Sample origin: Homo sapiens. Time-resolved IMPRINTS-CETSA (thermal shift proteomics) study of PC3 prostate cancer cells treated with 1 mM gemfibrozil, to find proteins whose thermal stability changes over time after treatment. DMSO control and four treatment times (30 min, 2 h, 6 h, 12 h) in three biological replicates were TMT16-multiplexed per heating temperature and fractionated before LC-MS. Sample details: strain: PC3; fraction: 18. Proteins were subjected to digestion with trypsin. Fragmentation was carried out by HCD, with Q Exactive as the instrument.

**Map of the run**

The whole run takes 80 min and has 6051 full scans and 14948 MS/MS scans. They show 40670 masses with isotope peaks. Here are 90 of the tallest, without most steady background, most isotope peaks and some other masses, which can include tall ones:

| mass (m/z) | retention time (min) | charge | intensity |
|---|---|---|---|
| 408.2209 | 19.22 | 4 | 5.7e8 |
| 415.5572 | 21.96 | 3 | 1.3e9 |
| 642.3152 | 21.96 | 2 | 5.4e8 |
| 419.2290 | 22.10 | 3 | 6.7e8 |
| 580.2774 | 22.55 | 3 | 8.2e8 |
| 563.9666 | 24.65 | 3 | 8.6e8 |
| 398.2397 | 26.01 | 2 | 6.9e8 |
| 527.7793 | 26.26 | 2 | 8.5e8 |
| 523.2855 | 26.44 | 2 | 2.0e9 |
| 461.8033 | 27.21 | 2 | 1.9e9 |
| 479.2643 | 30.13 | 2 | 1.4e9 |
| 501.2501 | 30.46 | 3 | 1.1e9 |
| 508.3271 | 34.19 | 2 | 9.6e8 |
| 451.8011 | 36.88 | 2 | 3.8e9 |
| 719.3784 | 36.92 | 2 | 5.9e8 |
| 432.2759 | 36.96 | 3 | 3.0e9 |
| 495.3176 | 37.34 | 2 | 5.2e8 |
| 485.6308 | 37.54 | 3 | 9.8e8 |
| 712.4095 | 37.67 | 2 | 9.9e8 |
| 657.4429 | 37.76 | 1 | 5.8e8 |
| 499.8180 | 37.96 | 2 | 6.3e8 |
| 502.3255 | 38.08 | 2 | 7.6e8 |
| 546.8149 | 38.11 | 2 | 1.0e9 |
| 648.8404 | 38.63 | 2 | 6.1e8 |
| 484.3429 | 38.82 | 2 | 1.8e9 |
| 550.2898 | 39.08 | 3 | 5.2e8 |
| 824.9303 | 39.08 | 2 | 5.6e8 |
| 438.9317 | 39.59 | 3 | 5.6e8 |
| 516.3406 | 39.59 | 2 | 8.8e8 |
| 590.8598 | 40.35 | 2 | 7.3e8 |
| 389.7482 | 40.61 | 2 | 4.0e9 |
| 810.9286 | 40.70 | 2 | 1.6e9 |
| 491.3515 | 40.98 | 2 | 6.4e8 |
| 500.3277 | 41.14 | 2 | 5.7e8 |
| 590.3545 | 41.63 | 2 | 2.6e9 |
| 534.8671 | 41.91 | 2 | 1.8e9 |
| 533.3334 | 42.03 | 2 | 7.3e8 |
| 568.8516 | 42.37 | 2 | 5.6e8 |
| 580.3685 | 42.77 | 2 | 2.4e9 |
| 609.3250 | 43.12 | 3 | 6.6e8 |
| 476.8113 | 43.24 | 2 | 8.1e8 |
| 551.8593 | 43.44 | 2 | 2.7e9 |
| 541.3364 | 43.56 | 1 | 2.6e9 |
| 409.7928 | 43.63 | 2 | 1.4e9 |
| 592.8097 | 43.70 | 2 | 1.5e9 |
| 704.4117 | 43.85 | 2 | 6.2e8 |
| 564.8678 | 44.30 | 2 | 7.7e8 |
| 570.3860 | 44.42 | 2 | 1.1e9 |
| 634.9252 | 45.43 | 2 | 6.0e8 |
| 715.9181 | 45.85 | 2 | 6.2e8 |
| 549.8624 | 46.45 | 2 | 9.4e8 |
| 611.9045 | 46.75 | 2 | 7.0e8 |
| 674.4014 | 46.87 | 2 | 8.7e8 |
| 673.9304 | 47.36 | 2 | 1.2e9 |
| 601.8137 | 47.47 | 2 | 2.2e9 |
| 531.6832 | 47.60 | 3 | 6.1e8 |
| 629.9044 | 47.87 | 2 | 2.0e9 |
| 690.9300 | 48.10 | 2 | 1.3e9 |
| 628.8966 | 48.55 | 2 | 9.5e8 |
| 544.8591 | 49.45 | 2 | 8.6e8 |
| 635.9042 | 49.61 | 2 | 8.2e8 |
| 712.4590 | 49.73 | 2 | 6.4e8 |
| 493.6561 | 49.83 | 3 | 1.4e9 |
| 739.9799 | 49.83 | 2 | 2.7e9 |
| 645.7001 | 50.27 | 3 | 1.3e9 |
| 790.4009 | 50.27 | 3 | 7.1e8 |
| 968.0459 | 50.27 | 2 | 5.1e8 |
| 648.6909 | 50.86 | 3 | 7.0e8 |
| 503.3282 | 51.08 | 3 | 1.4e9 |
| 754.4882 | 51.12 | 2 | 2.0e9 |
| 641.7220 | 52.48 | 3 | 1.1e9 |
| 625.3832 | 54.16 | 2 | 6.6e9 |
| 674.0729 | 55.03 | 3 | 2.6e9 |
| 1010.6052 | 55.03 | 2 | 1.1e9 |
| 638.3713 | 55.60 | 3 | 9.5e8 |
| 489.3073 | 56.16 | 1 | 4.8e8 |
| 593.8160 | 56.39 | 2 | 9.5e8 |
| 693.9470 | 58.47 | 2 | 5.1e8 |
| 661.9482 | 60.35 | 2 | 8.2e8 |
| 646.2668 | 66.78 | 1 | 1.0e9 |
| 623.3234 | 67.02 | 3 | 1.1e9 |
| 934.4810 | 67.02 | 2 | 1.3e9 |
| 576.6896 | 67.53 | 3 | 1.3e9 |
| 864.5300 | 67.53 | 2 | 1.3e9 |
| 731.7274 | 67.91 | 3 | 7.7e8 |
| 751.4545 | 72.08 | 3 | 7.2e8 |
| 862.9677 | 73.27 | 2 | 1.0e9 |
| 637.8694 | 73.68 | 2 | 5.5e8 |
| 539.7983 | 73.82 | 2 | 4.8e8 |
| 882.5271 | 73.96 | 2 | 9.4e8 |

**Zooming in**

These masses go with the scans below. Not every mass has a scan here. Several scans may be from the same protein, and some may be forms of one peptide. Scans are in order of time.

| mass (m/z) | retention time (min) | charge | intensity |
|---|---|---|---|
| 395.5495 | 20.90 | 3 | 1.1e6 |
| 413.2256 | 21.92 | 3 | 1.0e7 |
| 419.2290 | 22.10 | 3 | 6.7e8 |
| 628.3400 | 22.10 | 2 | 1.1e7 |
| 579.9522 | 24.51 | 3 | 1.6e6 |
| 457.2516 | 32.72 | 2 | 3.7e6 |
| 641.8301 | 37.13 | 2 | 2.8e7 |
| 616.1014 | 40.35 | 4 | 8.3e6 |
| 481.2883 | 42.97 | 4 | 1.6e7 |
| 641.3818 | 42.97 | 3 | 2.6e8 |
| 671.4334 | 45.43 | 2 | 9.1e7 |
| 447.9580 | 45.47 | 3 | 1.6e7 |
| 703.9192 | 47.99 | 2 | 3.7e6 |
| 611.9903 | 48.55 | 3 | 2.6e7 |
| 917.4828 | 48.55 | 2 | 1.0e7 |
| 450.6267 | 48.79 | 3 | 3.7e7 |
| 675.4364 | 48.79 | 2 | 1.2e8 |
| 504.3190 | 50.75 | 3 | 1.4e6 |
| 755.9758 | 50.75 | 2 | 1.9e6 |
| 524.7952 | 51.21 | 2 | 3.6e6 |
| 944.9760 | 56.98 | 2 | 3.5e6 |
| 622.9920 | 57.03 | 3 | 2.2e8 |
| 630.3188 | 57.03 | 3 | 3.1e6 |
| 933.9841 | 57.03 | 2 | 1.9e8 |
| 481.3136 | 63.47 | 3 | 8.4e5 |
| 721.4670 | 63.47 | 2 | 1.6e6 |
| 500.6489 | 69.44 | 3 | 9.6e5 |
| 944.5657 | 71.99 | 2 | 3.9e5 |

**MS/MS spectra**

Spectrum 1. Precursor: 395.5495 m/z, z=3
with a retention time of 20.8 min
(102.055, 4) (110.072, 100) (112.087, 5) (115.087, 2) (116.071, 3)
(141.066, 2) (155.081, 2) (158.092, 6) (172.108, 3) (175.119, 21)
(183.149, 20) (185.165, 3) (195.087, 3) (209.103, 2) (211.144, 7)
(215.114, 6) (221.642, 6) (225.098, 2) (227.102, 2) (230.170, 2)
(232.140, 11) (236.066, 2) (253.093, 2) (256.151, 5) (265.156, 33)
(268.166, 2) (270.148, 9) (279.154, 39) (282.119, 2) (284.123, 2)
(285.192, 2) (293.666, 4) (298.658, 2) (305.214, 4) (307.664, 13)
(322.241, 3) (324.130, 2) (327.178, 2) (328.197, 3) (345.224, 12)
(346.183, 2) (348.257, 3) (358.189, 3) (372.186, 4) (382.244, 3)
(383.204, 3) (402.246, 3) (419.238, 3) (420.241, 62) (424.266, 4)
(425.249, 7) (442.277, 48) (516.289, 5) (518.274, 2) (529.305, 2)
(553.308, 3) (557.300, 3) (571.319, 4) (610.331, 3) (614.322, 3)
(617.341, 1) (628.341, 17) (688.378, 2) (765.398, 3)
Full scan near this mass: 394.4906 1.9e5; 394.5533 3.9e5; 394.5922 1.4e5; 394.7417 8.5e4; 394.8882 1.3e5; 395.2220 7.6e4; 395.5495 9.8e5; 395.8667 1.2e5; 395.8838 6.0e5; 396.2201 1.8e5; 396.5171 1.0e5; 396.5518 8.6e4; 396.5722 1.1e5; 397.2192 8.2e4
Putative peptide: [TMTpro]-DHGEPIGR - confident
Source protein: Heat shock protein HSP 90-beta (HSP90AB1, P08238) (or a close relative)
Marked peaks:
175.119  y1
232.140  y2
345.224  y3
442.277  y4
221.642  y4^2
571.319  y5
628.341  y6
765.398  y7
383.204  y7^2
420.241  b1
557.300  b2
279.154  b2^2
614.322  b3
307.664  b3^2
372.186  b4^2
158.092  y1-NH3
215.114  y2-NH3
328.197  y3-NH3
424.266  y4-H2O
425.249  y4-NH3
553.308  y5-H2O
610.331  y6-H2O
270.148  b2-H2O^2
298.658  b3-H2O^2
529.305  a2
183.149  int PI-CO
195.087  int HG
211.144  int PI
227.102  int EP
268.166  int PIG
284.123  int GEP
324.130  int HGE
102.055  Imm-E
110.072  Imm-H
112.087  Imm-R-NH3
305.214  intact tag

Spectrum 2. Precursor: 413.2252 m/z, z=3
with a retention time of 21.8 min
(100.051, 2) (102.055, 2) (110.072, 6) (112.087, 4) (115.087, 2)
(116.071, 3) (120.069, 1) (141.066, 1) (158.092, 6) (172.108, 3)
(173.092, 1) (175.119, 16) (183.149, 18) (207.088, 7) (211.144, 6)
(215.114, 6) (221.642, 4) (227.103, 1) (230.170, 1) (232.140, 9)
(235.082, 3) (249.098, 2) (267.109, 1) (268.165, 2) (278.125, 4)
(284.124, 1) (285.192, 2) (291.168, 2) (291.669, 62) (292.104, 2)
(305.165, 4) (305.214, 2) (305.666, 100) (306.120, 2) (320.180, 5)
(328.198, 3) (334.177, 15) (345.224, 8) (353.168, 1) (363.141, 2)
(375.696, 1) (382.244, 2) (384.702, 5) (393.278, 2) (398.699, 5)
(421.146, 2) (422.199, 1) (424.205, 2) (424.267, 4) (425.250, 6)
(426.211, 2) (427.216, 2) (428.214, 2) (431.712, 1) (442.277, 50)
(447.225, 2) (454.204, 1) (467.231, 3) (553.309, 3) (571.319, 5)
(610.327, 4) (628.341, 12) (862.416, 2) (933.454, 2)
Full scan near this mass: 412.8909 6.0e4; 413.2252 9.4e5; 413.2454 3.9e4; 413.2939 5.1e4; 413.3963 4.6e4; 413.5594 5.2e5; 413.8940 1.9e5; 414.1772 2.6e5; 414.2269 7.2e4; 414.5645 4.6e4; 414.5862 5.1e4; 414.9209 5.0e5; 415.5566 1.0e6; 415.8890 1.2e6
Relative to scan 1, this peptide measures about 53.03 Da heavier. Recurring here: scan 1's y1, y2, y3, y4, y4^2, y5 and y6. Moved by the same mass, divided by the ion's charge: scan 1's b2 to 610.327 (b3 here), b2^2 to 305.666 (b3^2 here), b3^2 to 334.177 (b4^2 here), b4^2 to 398.699 (b5^2 here).
Putative peptide: [TMTpro]-AD[Dehydrated]HGEPIGR - fairly confident
Source protein: Heat shock protein HSP 90-beta (HSP90AB1, P08238) (or a close relative)
Marked peaks:
175.119  y1
232.140  y2
345.224  y3
442.277  y4
221.642  y4^2
571.319  y5
628.341  y6
862.416  y8
431.712  y8^2
610.327  b3
305.666  b3^2
334.177  b4^2
398.699  b5^2
447.225  b6^2
158.092  y1-NH3
215.114  y2-NH3
328.198  y3-NH3
424.267  y4-H2O
425.250  y4-NH3
553.309  y5-H2O
183.149  int PI-CO
207.088  int D[Dehydrated]H-CO
211.144  int PI
227.103  int EP
235.082  int D[Dehydrated]H
268.165  int PIG
284.124  int GEP
292.104  int D[Dehydrated]HG
421.146  int D[Dehydrated]HGE
102.055  Imm-E
110.072  Imm-H
112.087  Imm-R-NH3
305.214  intact tag

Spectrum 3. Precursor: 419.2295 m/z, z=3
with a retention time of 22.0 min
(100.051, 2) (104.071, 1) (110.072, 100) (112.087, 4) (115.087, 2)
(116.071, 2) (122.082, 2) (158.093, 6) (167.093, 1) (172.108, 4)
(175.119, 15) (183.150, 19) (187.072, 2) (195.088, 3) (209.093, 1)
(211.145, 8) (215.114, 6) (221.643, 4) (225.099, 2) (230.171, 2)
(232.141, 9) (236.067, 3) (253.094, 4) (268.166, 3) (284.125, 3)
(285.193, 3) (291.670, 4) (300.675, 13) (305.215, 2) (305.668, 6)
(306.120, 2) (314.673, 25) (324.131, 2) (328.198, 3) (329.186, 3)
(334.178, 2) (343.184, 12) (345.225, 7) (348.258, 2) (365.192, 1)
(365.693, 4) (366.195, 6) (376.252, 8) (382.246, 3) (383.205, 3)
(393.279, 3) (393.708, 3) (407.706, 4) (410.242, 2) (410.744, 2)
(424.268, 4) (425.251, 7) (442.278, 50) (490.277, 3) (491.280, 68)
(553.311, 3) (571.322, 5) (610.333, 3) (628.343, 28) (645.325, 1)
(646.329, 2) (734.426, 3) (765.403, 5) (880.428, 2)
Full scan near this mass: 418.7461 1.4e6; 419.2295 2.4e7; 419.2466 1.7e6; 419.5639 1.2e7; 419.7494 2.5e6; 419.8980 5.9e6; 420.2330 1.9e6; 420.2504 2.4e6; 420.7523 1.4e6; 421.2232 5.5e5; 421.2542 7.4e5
Compared with scan 2, the neutral mass is about 18.01 Da heavier. Shared peaks include scan 2's y1, y2, y3, y4, y4^2 and y5. Shifted by that mass, divided by the ion's charge: scan 2's b3 to 628.343, b3^2 to 314.673, b4^2 to 343.184, b5^2 to 407.706, y8 to 880.428.
Putative peptide: [TMTpro]-ADHGEPIGR - confident
Source protein: Heat shock protein HSP 90-beta (HSP90AB1, P08238) (or a close relative)
Marked peaks:
175.119  y1
232.141  y2
345.225  y3
442.278  y4
221.643  y4^2
571.322  y5
765.403  y7
383.205  y7^2
880.428  y8
376.252  b1
491.280  b2
628.343  b3
314.673  b3^2
343.184  b4^2
407.706  b5^2
158.093  y1-NH3
215.114  y2-NH3
328.198  y3-NH3
424.268  y4-H2O
425.251  y4-NH3
553.311  y5-H2O
610.333  b3-H2O
305.668  b3-H2O^2
334.178  b4-H2O^2
348.258  a1
167.093  int HG-CO
183.150  int PI-CO
187.072  int GE
195.088  int HG
211.145  int PI
225.099  int DH-CO
253.094  int DH
268.166  int PIG
284.125  int GEP
306.120  int HGE-H2O
324.131  int HGE
110.072  Imm-H
112.087  Imm-R-NH3
305.215  intact tag

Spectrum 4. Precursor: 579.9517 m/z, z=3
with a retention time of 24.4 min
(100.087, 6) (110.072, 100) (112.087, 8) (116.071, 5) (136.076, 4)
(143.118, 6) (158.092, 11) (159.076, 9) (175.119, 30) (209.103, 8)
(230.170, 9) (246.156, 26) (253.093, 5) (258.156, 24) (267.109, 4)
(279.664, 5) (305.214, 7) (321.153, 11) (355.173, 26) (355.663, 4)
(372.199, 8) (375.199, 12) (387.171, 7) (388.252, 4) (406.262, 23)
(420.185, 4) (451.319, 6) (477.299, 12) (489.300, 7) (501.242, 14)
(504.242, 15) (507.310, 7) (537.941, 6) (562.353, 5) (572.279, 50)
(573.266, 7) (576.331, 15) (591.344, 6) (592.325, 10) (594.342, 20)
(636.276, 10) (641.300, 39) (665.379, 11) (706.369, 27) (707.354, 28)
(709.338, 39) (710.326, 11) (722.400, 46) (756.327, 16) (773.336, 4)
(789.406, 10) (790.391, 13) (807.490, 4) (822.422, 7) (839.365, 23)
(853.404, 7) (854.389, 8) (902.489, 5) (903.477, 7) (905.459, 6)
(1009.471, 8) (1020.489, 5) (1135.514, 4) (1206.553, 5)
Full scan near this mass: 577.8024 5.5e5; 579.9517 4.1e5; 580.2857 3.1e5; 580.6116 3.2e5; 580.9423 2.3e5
Putative peptide: [TMTpro]-TTSAGIM[Oxidation]DHEEAR - confident
Source protein: Small ribosomal subunit protein uS8 (RPS15A, P62244)
Marked peaks:
175.119  y1
246.156  y2
375.199  y3
504.242  y4
641.300  y5
321.153  y5^2
756.327  y6
406.262  b1
507.310  b2
594.342  b3
665.379  b4
722.400  b5
158.092  y1-NH3
839.365  y7-CH4SO
1009.471  y9-CH4SO
489.300  b2-H2O
576.331  b3-H2O
159.076  int SA
253.093  int DH
267.109  int HE
110.072  Imm-H
112.087  Imm-R-NH3
305.214  intact tag

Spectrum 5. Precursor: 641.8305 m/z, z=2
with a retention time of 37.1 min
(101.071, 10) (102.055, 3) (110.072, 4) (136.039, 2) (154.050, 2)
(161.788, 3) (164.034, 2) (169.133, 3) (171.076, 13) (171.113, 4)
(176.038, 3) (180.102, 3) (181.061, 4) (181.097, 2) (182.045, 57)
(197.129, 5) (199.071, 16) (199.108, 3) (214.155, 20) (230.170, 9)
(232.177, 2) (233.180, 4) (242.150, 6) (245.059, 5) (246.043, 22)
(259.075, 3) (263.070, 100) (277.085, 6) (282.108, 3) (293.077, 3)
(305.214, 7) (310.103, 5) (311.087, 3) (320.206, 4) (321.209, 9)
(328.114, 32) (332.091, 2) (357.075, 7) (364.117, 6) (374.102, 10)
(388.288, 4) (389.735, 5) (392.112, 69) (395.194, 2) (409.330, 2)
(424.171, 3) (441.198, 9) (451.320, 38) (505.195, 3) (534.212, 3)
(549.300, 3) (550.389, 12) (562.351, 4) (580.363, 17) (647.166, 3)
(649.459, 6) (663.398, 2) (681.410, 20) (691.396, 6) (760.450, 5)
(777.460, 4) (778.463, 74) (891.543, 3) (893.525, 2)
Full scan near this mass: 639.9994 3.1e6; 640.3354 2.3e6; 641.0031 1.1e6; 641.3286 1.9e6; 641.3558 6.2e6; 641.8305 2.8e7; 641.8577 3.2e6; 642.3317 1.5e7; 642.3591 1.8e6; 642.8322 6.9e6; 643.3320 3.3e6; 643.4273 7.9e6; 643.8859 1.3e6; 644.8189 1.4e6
Putative peptide: DM[Oxidation]ELPTEK[TMTpro] - confident
Source protein: Microtubule-associated protein 4 (MAP4, P27816)
Marked peaks:
451.320  y1
580.363  y2
681.410  y3
778.463  y4
389.735  y4^2
891.543  y5
263.070  b2
392.112  b3
505.195  b4
562.351  y2-H2O
663.398  y3-H2O
760.450  y4-H2O
199.071  b2-CH4SO
245.059  b2-H2O
328.114  b3-CH4SO
374.102  b3-H2O
441.198  b4-CH4SO
364.117  a3
171.113  int PT-CO
181.097  int PT-H2O
199.108  int PT
259.075  int M[Oxidation]E-H2O
277.085  int M[Oxidation]E
102.055  Imm-E
305.214  intact tag

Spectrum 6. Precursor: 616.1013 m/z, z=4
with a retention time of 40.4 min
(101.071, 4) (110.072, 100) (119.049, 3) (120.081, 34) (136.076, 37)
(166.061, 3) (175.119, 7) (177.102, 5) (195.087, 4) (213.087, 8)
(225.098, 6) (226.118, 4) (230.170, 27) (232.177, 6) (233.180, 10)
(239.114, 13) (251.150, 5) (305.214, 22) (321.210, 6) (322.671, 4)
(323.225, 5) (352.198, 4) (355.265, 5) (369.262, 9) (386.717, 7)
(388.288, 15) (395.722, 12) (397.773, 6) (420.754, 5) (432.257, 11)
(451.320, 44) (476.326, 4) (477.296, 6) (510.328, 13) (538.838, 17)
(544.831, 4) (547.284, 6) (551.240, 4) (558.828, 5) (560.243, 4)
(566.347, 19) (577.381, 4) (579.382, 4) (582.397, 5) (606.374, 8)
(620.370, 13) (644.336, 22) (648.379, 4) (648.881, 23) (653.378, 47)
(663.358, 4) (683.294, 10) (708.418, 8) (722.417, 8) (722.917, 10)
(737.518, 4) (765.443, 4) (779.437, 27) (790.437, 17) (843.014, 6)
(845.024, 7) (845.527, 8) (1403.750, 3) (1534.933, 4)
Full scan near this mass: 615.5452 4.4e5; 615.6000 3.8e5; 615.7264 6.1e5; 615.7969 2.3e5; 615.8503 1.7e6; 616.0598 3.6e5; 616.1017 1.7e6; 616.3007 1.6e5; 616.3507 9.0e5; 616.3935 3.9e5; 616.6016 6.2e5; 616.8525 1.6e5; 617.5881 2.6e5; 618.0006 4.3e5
Putative peptide: [TMTpro]-K[TMTpro]GPQGYGFNLHSDK[TMTpro] via the M+1 peak - confident
Source protein: Na(+)/H(+) exchange regulatory cofactor NHE-RF2 (NHERF2, Q15599)
Marked peaks:
451.320  y1
566.347  y2
653.378  y3
790.437  y4
395.722  y4^2
737.518  b1
369.262  b1^2
397.773  b2^2
510.328  b4^2
538.838  b5^2
620.370  b6^2
648.881  b7^2
722.417  b8^2
779.437  b9^2
386.717  y4-H2O^2
225.098  int HS
226.118  int PQ
251.150  int LH
101.071  Imm-Q
110.072  Imm-H
120.081  Imm-F
136.076  Imm-Y
305.214  intact tag
722.917  b8^2 isotope

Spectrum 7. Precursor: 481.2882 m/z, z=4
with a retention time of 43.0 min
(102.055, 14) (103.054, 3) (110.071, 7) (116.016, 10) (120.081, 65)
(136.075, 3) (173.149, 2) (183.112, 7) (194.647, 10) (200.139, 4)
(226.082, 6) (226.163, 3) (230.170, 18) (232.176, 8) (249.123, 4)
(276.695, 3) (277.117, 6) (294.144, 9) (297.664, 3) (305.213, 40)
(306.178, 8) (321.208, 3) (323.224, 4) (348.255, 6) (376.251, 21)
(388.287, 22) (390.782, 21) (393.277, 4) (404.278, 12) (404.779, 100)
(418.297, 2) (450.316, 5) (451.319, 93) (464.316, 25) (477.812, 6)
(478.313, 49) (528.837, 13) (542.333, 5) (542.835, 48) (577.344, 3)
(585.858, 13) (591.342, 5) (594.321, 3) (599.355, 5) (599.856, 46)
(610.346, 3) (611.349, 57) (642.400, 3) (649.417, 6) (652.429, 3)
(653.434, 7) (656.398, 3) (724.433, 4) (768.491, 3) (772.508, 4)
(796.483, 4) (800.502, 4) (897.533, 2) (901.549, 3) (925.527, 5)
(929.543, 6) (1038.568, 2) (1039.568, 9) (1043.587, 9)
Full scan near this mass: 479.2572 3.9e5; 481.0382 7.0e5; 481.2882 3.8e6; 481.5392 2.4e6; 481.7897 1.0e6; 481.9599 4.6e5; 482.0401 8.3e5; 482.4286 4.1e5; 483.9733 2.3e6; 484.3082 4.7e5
Putative peptide: [TMTpro]-AK[TMTpro]FENLC[Carbamidomethyl]K[TMTpro] - confident
Source protein: Heat shock protein HSP 90-beta (HSP90AB1, P08238) (or a close relative)
Marked peaks:
451.319  y1
226.163  y1^2
611.349  y2
306.178  y2^2
724.433  y3
376.251  b1
404.779  b2^2
478.313  b3^2
542.835  b4^2
599.856  b5^2
656.398  b6^2
594.321  y2-NH3
297.664  y2-NH3^2
591.342  b5-NH3^2
348.255  a1
249.123  int FE-CO
277.117  int FE
102.055  Imm-E
120.081  Imm-F
305.213  intact tag

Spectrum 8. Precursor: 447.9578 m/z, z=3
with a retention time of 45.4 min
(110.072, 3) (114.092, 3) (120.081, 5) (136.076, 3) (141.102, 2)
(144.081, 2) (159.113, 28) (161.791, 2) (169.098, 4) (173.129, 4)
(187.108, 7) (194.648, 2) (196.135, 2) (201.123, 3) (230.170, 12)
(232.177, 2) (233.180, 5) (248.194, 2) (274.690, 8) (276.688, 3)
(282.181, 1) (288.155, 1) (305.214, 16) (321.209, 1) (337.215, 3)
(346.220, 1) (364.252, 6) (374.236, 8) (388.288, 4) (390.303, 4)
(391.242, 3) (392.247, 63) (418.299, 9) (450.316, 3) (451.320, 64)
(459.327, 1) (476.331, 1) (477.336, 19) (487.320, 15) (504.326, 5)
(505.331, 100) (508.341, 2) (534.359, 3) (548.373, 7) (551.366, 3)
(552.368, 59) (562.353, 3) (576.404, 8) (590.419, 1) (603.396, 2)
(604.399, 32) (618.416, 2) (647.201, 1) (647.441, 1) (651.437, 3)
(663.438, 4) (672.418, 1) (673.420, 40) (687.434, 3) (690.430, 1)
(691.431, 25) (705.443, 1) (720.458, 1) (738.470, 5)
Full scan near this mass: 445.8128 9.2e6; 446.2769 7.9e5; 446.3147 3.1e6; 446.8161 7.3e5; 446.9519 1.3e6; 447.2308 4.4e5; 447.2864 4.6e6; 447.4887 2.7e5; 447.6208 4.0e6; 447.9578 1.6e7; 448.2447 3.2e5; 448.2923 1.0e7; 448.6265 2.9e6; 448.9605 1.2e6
Putative peptide: [TMTpro]-SLVSVTK[TMTpro] - confident
Source protein: Heat shock protein HSP 90-beta (HSP90AB1, P08238) (or a close relative)
Marked peaks:
451.320  y1
552.368  y2
276.688  y2^2
651.437  y3
738.470  y4
392.247  b1
505.331  b2
604.399  b3
691.431  b4
534.359  y2-H2O
720.458  y4-H2O
487.320  b2-H2O
673.420  b4-H2O
364.252  a1
477.336  a2
576.404  a3
663.438  a4
159.113  int VS-CO
169.098  int VS-H2O
173.129  int VT-CO
187.108  int VS
201.123  int VT
288.155  int SVT
305.214  intact tag

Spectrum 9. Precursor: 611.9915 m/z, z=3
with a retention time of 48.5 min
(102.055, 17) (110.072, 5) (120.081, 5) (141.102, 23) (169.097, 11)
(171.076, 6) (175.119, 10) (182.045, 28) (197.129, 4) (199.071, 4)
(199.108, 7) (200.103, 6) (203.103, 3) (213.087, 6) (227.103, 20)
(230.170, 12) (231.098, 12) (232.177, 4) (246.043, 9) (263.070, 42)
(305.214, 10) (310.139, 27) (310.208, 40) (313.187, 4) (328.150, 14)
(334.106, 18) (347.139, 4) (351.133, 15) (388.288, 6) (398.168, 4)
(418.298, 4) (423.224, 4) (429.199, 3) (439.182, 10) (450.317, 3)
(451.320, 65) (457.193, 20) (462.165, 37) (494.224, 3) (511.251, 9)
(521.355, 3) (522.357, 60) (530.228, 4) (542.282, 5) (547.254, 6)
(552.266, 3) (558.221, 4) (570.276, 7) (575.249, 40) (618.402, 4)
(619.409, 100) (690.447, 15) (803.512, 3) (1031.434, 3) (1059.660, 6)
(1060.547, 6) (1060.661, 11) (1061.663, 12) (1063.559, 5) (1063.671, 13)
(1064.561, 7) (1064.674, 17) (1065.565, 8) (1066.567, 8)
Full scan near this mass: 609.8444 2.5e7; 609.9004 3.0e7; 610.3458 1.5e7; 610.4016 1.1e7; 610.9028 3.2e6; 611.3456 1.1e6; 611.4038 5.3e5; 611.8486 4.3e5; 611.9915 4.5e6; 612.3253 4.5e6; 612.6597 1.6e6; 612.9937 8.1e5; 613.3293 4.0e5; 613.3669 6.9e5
Putative peptide: DM[Oxidation]AQLPETEIAPAK[TMTpro] - confident
Source protein: Microtubule-associated protein 4 (MAP4, P27816)
Marked peaks:
451.320  y1
522.357  y2
619.409  y3
310.208  y3^2
690.447  y4
263.070  b2
334.106  b3
462.165  b4
575.249  b5
1031.434  b9
199.071  b2-CH4SO
398.168  b4-CH4SO
511.251  b5-CH4SO
558.221  b5-NH3
547.254  a5
141.102  int AP-CO
169.097  int AP
199.108  int PE-CO
200.103  int AQ
203.103  int ET-CO
213.087  int ET-H2O
227.103  int PE
231.098  int ET
310.139  int PET-H2O
313.187  int AQL
328.150  int PET
347.139  int M[Oxidation]AQ
457.193  int PETE
570.276  int PETEI
102.055  Imm-E
305.214  intact tag

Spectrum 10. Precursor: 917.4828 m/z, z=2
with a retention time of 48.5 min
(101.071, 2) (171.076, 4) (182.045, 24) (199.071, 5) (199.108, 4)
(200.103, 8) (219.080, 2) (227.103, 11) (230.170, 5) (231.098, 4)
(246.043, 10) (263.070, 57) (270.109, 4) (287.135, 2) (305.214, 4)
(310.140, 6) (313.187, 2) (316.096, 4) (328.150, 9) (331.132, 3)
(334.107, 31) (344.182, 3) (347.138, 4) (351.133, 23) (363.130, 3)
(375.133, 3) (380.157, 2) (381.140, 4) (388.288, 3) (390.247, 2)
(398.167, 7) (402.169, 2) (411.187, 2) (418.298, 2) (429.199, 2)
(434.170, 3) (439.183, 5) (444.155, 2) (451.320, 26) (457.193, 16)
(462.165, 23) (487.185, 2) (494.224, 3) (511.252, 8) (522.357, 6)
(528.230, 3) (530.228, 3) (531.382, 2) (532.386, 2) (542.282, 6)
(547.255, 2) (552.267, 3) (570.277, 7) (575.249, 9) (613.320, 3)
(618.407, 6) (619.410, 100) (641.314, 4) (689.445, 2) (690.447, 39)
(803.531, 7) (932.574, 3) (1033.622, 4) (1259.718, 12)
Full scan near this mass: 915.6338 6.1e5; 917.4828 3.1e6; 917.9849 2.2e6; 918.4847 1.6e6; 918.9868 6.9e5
Same neutral mass as scan 9, in a different charge state and at about the same time. The peaks in common include scan 9's b2, b3, b4, b5, y1, y2, y3 and y4.
Putative peptide: DM[Oxidation]AQLPETEIAPAK[TMTpro] - confident
Source protein: Microtubule-associated protein 4 (MAP4, P27816)
Marked peaks:
451.320  y1
522.357  y2
619.410  y3
690.447  y4
803.531  y5
932.574  y6
1033.622  y7
1259.718  y9
263.070  b2
334.107  b3
462.165  b4
575.249  b5
199.071  b2-CH4SO
270.109  b3-CH4SO
316.096  b3-H2O
398.167  b4-CH4SO
444.155  b4-H2O
511.252  b5-CH4SO
434.170  a4
547.255  a5
199.108  int PE-CO
200.103  int AQ
219.080  int M[Oxidation]A
227.103  int PE
231.098  int ET
310.140  int PET-H2O
313.187  int AQL
328.150  int PET
344.182  int TEI
347.138  int M[Oxidation]AQ
457.193  int PETE
570.277  int PETEI
641.314  int PETEIA
101.071  Imm-Q
305.214  intact tag

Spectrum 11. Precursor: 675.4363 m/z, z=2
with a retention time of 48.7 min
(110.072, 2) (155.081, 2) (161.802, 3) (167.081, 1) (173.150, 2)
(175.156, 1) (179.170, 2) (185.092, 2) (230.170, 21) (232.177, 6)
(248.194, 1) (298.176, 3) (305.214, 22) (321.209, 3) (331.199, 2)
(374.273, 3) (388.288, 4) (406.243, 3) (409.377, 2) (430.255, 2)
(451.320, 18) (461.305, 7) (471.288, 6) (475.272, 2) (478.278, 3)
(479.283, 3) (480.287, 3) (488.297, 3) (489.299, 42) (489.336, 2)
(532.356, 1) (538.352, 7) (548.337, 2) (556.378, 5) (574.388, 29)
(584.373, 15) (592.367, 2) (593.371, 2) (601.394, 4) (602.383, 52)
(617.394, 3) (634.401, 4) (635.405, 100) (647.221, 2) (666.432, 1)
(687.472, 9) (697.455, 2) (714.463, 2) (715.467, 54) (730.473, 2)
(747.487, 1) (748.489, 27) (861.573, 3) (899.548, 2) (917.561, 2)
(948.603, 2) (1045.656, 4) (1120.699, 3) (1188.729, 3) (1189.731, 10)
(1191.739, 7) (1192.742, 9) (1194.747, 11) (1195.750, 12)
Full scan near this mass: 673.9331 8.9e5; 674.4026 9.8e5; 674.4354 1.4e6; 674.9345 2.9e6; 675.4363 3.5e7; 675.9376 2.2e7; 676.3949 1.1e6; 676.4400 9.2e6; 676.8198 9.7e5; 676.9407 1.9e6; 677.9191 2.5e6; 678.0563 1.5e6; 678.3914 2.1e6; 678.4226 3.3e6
Putative peptide: [TMTpro]-PSILPSK[TMTpro] - confident
Source protein: Microtubule-associated protein 4 (MAP4, P27816) (or a close relative)
Marked peaks:
451.320  y1
538.352  y2
635.405  y3
748.489  y4
861.573  y5
948.603  y6
489.299  b2
602.383  b3
715.467  b4
899.548  b6
617.394  y3-H2O
730.473  y4-H2O
471.288  b2-H2O
584.373  b3-H2O
697.455  b4-H2O
374.273  a1
461.305  a2
574.388  a3
687.472  a4
666.432  precursor-H2O^2
167.081  int PS-H2O
185.092  int PS
298.176  int LPS
305.214  intact tag

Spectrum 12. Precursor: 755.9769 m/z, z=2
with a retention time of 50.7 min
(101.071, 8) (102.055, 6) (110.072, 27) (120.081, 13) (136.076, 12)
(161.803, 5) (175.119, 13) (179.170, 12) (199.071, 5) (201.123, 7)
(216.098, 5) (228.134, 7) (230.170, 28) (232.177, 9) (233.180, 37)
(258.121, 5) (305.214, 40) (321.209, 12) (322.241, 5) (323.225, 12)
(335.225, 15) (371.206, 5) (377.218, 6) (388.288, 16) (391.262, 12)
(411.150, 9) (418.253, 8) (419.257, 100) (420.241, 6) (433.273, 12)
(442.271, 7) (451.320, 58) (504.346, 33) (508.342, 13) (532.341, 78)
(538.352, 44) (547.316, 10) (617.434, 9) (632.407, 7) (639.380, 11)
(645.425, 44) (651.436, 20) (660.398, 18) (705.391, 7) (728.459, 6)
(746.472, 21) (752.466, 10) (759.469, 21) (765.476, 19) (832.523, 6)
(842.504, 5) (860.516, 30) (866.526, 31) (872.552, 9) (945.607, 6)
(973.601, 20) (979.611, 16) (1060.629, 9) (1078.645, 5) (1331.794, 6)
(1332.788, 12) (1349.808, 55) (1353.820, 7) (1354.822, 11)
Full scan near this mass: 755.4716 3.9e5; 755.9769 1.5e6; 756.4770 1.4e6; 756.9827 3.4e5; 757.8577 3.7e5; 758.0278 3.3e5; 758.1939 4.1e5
Putative peptide: [TMTpro]-NIITNLSK[TMTpro] - confident
Source protein: DNA topoisomerase 1 (TOP1, P11387)
Marked peaks:
451.320  y1
538.352  y2
651.436  y3
765.476  y4
866.526  y5
979.611  y6
419.257  b1
532.341  b2
645.425  b3
746.472  b4
860.516  b5
973.601  b6
1060.629  b7
728.459  b4-H2O
842.504  b5-H2O
391.262  a1
504.346  a2
617.434  a3
832.523  a5
945.607  a6
201.123  int LS
216.098  int TN
228.134  int NL
305.214  intact tag

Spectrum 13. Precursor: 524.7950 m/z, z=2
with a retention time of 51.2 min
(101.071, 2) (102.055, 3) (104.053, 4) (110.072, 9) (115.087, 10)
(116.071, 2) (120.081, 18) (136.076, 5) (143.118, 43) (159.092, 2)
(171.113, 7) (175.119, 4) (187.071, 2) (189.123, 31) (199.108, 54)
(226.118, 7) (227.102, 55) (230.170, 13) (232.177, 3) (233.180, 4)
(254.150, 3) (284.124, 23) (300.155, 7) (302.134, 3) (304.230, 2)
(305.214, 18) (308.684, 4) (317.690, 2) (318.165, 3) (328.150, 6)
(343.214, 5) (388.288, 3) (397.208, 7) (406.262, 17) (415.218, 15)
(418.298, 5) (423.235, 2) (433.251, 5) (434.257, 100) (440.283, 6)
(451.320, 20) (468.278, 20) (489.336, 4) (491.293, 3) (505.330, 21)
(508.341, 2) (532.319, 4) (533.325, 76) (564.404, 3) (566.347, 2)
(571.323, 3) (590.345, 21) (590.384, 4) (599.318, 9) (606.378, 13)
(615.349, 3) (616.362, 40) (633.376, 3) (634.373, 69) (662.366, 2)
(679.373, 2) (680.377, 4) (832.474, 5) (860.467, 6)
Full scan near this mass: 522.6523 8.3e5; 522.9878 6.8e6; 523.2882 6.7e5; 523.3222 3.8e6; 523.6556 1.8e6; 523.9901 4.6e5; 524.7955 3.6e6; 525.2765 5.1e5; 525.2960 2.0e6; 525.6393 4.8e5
Putative peptide: [TMTpro]-EVTPEGL - confident
Source protein: Bifunctional phosphoribosylaminoimidazole carboxylase/phosphoribosylaminoimidazole succinocarboxamide synthetase (PAICS, P22234)
Marked peaks:
189.123  y2
318.165  y3
415.218  y4
434.257  b1
533.325  b2
634.373  b3
860.467  b5
171.113  y2-H2O
300.155  y3-H2O
397.208  y4-H2O
616.362  b3-H2O
406.262  a1
505.330  a2
606.378  a3
832.474  a5
187.071  int EG
199.108  int TP
227.102  int PE
284.124  int PEG
328.150  int TPE
102.055  Imm-E
305.214  intact tag

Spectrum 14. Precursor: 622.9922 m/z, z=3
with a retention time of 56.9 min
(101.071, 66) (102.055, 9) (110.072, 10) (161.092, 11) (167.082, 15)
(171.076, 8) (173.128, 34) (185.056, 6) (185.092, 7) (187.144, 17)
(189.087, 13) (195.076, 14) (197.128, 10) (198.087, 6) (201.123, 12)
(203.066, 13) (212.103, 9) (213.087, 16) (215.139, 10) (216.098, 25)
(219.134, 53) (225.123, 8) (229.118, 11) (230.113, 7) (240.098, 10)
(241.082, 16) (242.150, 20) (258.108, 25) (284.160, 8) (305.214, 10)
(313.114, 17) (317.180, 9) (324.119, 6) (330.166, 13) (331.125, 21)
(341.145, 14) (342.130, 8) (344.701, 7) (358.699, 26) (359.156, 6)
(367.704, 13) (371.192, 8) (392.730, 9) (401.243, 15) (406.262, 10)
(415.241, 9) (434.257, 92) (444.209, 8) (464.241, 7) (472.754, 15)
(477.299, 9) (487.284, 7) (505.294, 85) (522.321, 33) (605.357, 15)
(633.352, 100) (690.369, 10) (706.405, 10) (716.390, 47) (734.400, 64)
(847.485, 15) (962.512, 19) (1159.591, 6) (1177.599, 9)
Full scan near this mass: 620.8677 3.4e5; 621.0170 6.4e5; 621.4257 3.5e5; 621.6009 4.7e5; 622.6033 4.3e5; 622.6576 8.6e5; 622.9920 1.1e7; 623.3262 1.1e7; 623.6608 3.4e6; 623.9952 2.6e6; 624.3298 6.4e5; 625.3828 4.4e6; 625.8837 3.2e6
Putative peptide: [TMTpro]-EAQTLDSQIQETSI - confident
Source protein: Microtubule-associated protein 4 (MAP4, P27816)
Marked peaks:
219.134  y2
690.369  y6
434.257  b1
505.294  b2
633.352  b3
734.400  b4
847.485  b5
962.512  b6
1177.599  b8
201.123  y2-H2O
487.284  b2-H2O
716.390  b4-H2O
1159.591  b8-H2O
406.262  a1
477.299  a2
605.357  a3
706.405  a4
161.092  int TS-CO
171.076  int TS-H2O
185.056  int DS-H2O
187.144  int TL-CO
189.087  int TS
197.128  int TL-H2O
198.087  int SQ-H2O
203.066  int DS
212.103  int QT-H2O
215.139  int TL
216.098  int SQ
229.118  int LD
230.113  int QT
240.098  int QE-H2O
242.150  int QI
258.108  int QE
313.114  int DSQ-H2O
330.166  int TLD
331.125  int DSQ
341.145  int QET-H2O
359.156  int QET
371.192  int IQE
444.209  int LDSQ
101.071  Imm-Q
102.055  Imm-E
305.214  intact tag

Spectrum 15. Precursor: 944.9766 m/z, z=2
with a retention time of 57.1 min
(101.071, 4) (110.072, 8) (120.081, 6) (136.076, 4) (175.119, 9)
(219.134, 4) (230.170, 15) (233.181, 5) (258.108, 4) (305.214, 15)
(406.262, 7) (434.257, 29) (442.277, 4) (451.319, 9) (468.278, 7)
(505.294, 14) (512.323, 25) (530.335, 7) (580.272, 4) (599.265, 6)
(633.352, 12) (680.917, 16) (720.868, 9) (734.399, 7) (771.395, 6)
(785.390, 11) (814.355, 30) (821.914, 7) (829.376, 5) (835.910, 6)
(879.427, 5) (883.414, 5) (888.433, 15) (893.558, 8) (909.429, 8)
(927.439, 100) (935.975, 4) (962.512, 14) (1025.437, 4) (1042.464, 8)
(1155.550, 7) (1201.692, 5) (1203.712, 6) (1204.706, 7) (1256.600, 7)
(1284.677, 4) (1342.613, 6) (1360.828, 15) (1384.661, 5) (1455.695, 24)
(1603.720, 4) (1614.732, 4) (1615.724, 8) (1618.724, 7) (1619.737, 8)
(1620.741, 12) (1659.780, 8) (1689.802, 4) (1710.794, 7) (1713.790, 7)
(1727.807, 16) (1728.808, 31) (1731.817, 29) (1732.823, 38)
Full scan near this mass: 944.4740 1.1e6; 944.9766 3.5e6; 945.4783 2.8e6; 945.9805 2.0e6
Compared with scan 14, this peptide measures about 21.98 Da heavier. Recurring here: scan 14's b1, b2, b3, b4, b6 and y2.
Putative peptide: [TMTpro]-EAQTLDSQIQETSI + a sodium ion in place of a proton (+21.982 Da) (site open) - fairly confident
Source protein: Microtubule-associated protein 4 (MAP4, P27816)
Marked peaks:
219.134  y2
599.265  y5
927.439  y8
1042.464  y9
1155.550  y10
1256.600  y11
1384.661  y12
1455.695  y13
434.257  b1
505.294  b2
633.352  b3
734.399  b4
962.512  b6
909.429  y8-H2O
1025.437  y9-NH3
406.262  a1
935.975  precursor-H2O^2
101.071  Imm-Q
305.214  intact tag

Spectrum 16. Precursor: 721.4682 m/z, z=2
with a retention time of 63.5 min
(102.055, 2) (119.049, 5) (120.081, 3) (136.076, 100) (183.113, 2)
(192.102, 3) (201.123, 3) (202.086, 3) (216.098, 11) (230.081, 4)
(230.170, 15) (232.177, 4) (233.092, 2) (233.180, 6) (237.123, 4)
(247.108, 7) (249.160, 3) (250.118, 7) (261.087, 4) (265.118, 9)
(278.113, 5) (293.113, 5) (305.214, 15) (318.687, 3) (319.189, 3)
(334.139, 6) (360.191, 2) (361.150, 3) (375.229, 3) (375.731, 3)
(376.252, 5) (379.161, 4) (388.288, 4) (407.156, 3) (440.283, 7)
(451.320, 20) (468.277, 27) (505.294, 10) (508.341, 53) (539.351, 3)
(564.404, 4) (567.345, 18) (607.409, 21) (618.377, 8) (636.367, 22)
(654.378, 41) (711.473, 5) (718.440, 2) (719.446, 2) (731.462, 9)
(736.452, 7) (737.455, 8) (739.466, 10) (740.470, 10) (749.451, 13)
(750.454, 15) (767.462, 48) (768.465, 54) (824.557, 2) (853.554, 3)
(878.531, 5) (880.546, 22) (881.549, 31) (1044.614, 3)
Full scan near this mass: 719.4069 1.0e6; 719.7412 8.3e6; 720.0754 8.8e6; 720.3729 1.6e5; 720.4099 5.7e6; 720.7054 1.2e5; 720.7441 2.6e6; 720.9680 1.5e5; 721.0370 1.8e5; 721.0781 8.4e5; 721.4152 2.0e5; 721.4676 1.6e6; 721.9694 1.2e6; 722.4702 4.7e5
Putative peptide: [TMTpro]-AEILFLK[TMTpro] - fairly confident
Source protein: Rab GTPase-binding effector protein 1 (RABEP1, Q15276)
Marked peaks:
451.320  y1
564.404  y2
711.473  y3
824.557  y4
376.252  b1
505.294  b2
618.377  b3
731.462  b4
878.531  b5
102.055  Imm-E
120.081  Imm-F
305.214  intact tag

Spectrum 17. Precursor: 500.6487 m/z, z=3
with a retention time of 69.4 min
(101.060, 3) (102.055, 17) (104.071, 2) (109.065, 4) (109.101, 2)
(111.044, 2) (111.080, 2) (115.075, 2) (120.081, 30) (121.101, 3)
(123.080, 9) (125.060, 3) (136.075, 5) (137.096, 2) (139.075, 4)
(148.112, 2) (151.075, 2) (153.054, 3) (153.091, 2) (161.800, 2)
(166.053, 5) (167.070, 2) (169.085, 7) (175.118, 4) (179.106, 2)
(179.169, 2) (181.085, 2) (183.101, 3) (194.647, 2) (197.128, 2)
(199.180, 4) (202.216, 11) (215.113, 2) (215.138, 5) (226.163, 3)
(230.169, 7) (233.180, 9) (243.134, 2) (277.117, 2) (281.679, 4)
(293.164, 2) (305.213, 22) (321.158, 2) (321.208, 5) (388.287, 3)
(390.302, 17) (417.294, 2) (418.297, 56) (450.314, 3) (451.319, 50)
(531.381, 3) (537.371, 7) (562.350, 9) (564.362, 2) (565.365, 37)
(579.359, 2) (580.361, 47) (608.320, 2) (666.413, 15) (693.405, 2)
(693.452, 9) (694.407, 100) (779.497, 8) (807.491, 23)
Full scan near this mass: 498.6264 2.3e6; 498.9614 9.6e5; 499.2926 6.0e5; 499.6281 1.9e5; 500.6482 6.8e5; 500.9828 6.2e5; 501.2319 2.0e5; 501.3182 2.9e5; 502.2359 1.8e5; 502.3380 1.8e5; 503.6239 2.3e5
Putative peptide: [TMTpro]-IFEILEK[TMTpro] - leaning / [TMTpro]-LFELLEK[TMTpro] - doubtful
Leucine and isoleucine cannot be told apart here.
Source protein: Bifunctional phosphoribosylaminoimidazole carboxylase/phosphoribosylaminoimidazole succinocarboxamide synthetase (PAICS, P22234) (or a close relative)
Marked peaks (first sequence):
451.319  y1
226.163  y1^2
580.361  y2
693.452  y3
418.297  b1
565.365  b2
694.407  b3
807.491  b4
562.350  y2-H2O
281.679  y2-H2O^2
390.302  a1
537.371  a2
666.413  a3
779.497  a4
215.138  int EI-CO
243.134  int EI
277.117  int FE
102.055  Imm-E
120.081  Imm-F
305.213  intact tag

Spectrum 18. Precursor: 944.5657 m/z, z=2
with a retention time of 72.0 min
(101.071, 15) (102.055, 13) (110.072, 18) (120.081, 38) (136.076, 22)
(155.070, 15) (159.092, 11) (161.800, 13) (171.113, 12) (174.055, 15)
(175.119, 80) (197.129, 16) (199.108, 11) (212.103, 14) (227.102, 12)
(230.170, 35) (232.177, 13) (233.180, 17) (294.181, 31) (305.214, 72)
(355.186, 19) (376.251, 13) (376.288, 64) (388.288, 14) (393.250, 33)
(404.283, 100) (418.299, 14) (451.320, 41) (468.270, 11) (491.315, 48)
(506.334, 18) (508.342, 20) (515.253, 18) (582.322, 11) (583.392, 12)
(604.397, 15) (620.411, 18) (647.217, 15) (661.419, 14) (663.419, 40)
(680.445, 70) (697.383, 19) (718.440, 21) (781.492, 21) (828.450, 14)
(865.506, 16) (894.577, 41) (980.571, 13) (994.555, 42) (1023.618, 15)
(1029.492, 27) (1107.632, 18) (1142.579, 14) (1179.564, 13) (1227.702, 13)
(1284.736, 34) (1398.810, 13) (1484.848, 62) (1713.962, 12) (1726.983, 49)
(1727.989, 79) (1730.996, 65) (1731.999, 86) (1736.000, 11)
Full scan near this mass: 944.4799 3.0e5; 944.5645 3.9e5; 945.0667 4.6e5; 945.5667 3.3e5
Putative peptide: [TMTpro]-VSLGGFEITPPVVLR - confident
Source protein: Nucleophosmin (NPM1, P06748)
Marked peaks:
175.119  y1
583.392  y5
680.445  y6
781.492  y7
894.577  y8
1023.618  y9
1227.702  y11
1284.736  y12
1484.848  y14
404.283  b1
491.315  b2
604.397  b3
661.419  b4
718.440  b5
865.506  b6
994.555  b7
1107.632  b8
663.419  y6-NH3
376.288  a1
171.113  int LG
197.129  int PV
199.108  int TP
294.181  int PPV
393.250  int PPVV
506.334  int PPVVL
102.055  Imm-E
120.081  Imm-F
305.214  intact tag

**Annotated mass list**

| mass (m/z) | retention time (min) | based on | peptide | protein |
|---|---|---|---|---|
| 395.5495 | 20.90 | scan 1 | [TMTpro]-DHGEPIGR | HSP90AB1 (or a close relative) |
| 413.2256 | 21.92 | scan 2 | [TMTpro]-AD[Dehydrated]HGEPIGR | HSP90AB1 (or a close relative) |
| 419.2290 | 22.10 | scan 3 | [TMTpro]-ADHGEPIGR | HSP90AB1 (or a close relative) |
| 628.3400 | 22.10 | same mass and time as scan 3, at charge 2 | [TMTpro]-ADHGEPIGR | HSP90AB1 (or a close relative) |
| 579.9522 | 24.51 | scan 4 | [TMTpro]-TTSAGIM[Oxidation]DHEEAR | RPS15A |
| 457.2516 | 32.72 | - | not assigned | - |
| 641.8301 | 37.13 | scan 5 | DM[Oxidation]ELPTEK[TMTpro] | MAP4 |
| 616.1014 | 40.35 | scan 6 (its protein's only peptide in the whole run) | [TMTpro]-K[TMTpro]GPQGYGFNLHSDK[TMTpro] via the M+1 peak | NHERF2 (rests on one peptide) |
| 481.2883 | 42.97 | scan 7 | [TMTpro]-AK[TMTpro]FENLC[Carbamidomethyl]K[TMTpro] | HSP90AB1 (or a close relative) |
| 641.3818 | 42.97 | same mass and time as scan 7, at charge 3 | [TMTpro]-AK[TMTpro]FENLC[Carbamidomethyl]K[TMTpro] | HSP90AB1 (or a close relative) |
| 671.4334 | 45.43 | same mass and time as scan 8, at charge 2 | [TMTpro]-SLVSVTK[TMTpro] | HSP90AB1 (or a close relative) |
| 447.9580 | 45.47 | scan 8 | [TMTpro]-SLVSVTK[TMTpro] | HSP90AB1 (or a close relative) |
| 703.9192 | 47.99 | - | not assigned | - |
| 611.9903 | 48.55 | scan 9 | DM[Oxidation]AQLPETEIAPAK[TMTpro] | MAP4 |
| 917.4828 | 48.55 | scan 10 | DM[Oxidation]AQLPETEIAPAK[TMTpro] | MAP4 |
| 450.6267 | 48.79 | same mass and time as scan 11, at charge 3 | [TMTpro]-PSILPSK[TMTpro] | MAP4 (or a close relative) |
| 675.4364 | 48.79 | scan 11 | [TMTpro]-PSILPSK[TMTpro] | MAP4 (or a close relative) |
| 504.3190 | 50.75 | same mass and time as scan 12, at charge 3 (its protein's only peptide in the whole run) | [TMTpro]-NIITNLSK[TMTpro] | TOP1 (rests on one peptide) |
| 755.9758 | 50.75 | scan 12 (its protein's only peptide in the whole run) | [TMTpro]-NIITNLSK[TMTpro] | TOP1 (rests on one peptide) |
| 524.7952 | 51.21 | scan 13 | [TMTpro]-EVTPEGL | PAICS |
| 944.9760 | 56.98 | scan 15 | [TMTpro]-EAQTLDSQIQETSI and a sodium ion in place of a proton (+21.982 Da), position not fixed by the fragments | MAP4 |
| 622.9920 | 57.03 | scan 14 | [TMTpro]-EAQTLDSQIQETSI | MAP4 |
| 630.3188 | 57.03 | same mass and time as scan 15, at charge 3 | [TMTpro]-EAQTLDSQIQETSI, carrying a sodium ion in place of a proton (+21.982 Da) at an undetermined site | MAP4 |
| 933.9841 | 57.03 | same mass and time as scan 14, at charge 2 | [TMTpro]-EAQTLDSQIQETSI | MAP4 |
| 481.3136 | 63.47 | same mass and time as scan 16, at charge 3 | [TMTpro]-AEILFLK[TMTpro] | RABEP1 |
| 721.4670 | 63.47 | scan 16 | [TMTpro]-AEILFLK[TMTpro] | RABEP1 |
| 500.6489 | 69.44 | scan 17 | [TMTpro]-IFEILEK[TMTpro] (I or L uncertain) | PAICS (or a close relative) |
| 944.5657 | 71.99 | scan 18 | [TMTpro]-VSLGGFEITPPVVLR | NPM1 |

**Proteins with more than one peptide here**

- Scans 1, 2, 3, 7 and 8: 4 peptides of Heat shock protein HSP 90-beta (HSP90AB1, P08238). These scans cover residues 169-177, 532-538 and 558-565 of its 724 residues. Each could also come from a close relative.
- Scans 5, 9, 10, 11, 14 and 15: 4 peptides of Microtubule-associated protein 4 (MAP4, P27816). These scans cover residues 305-312, 477-490, 763-769 and 1139-1152 of its 1152 residues. 1 of the peptides could also come from a close relative.
- Scans 13 and 17: 2 peptides of Bifunctional phosphoribosylaminoimidazole carboxylase/phosphoribosylaminoimidazole succinocarboxamide synthetase (PAICS, P22234). These scans cover residues 172-178 and 236-242 of its 425 residues. 1 of the peptides could also come from a close relative.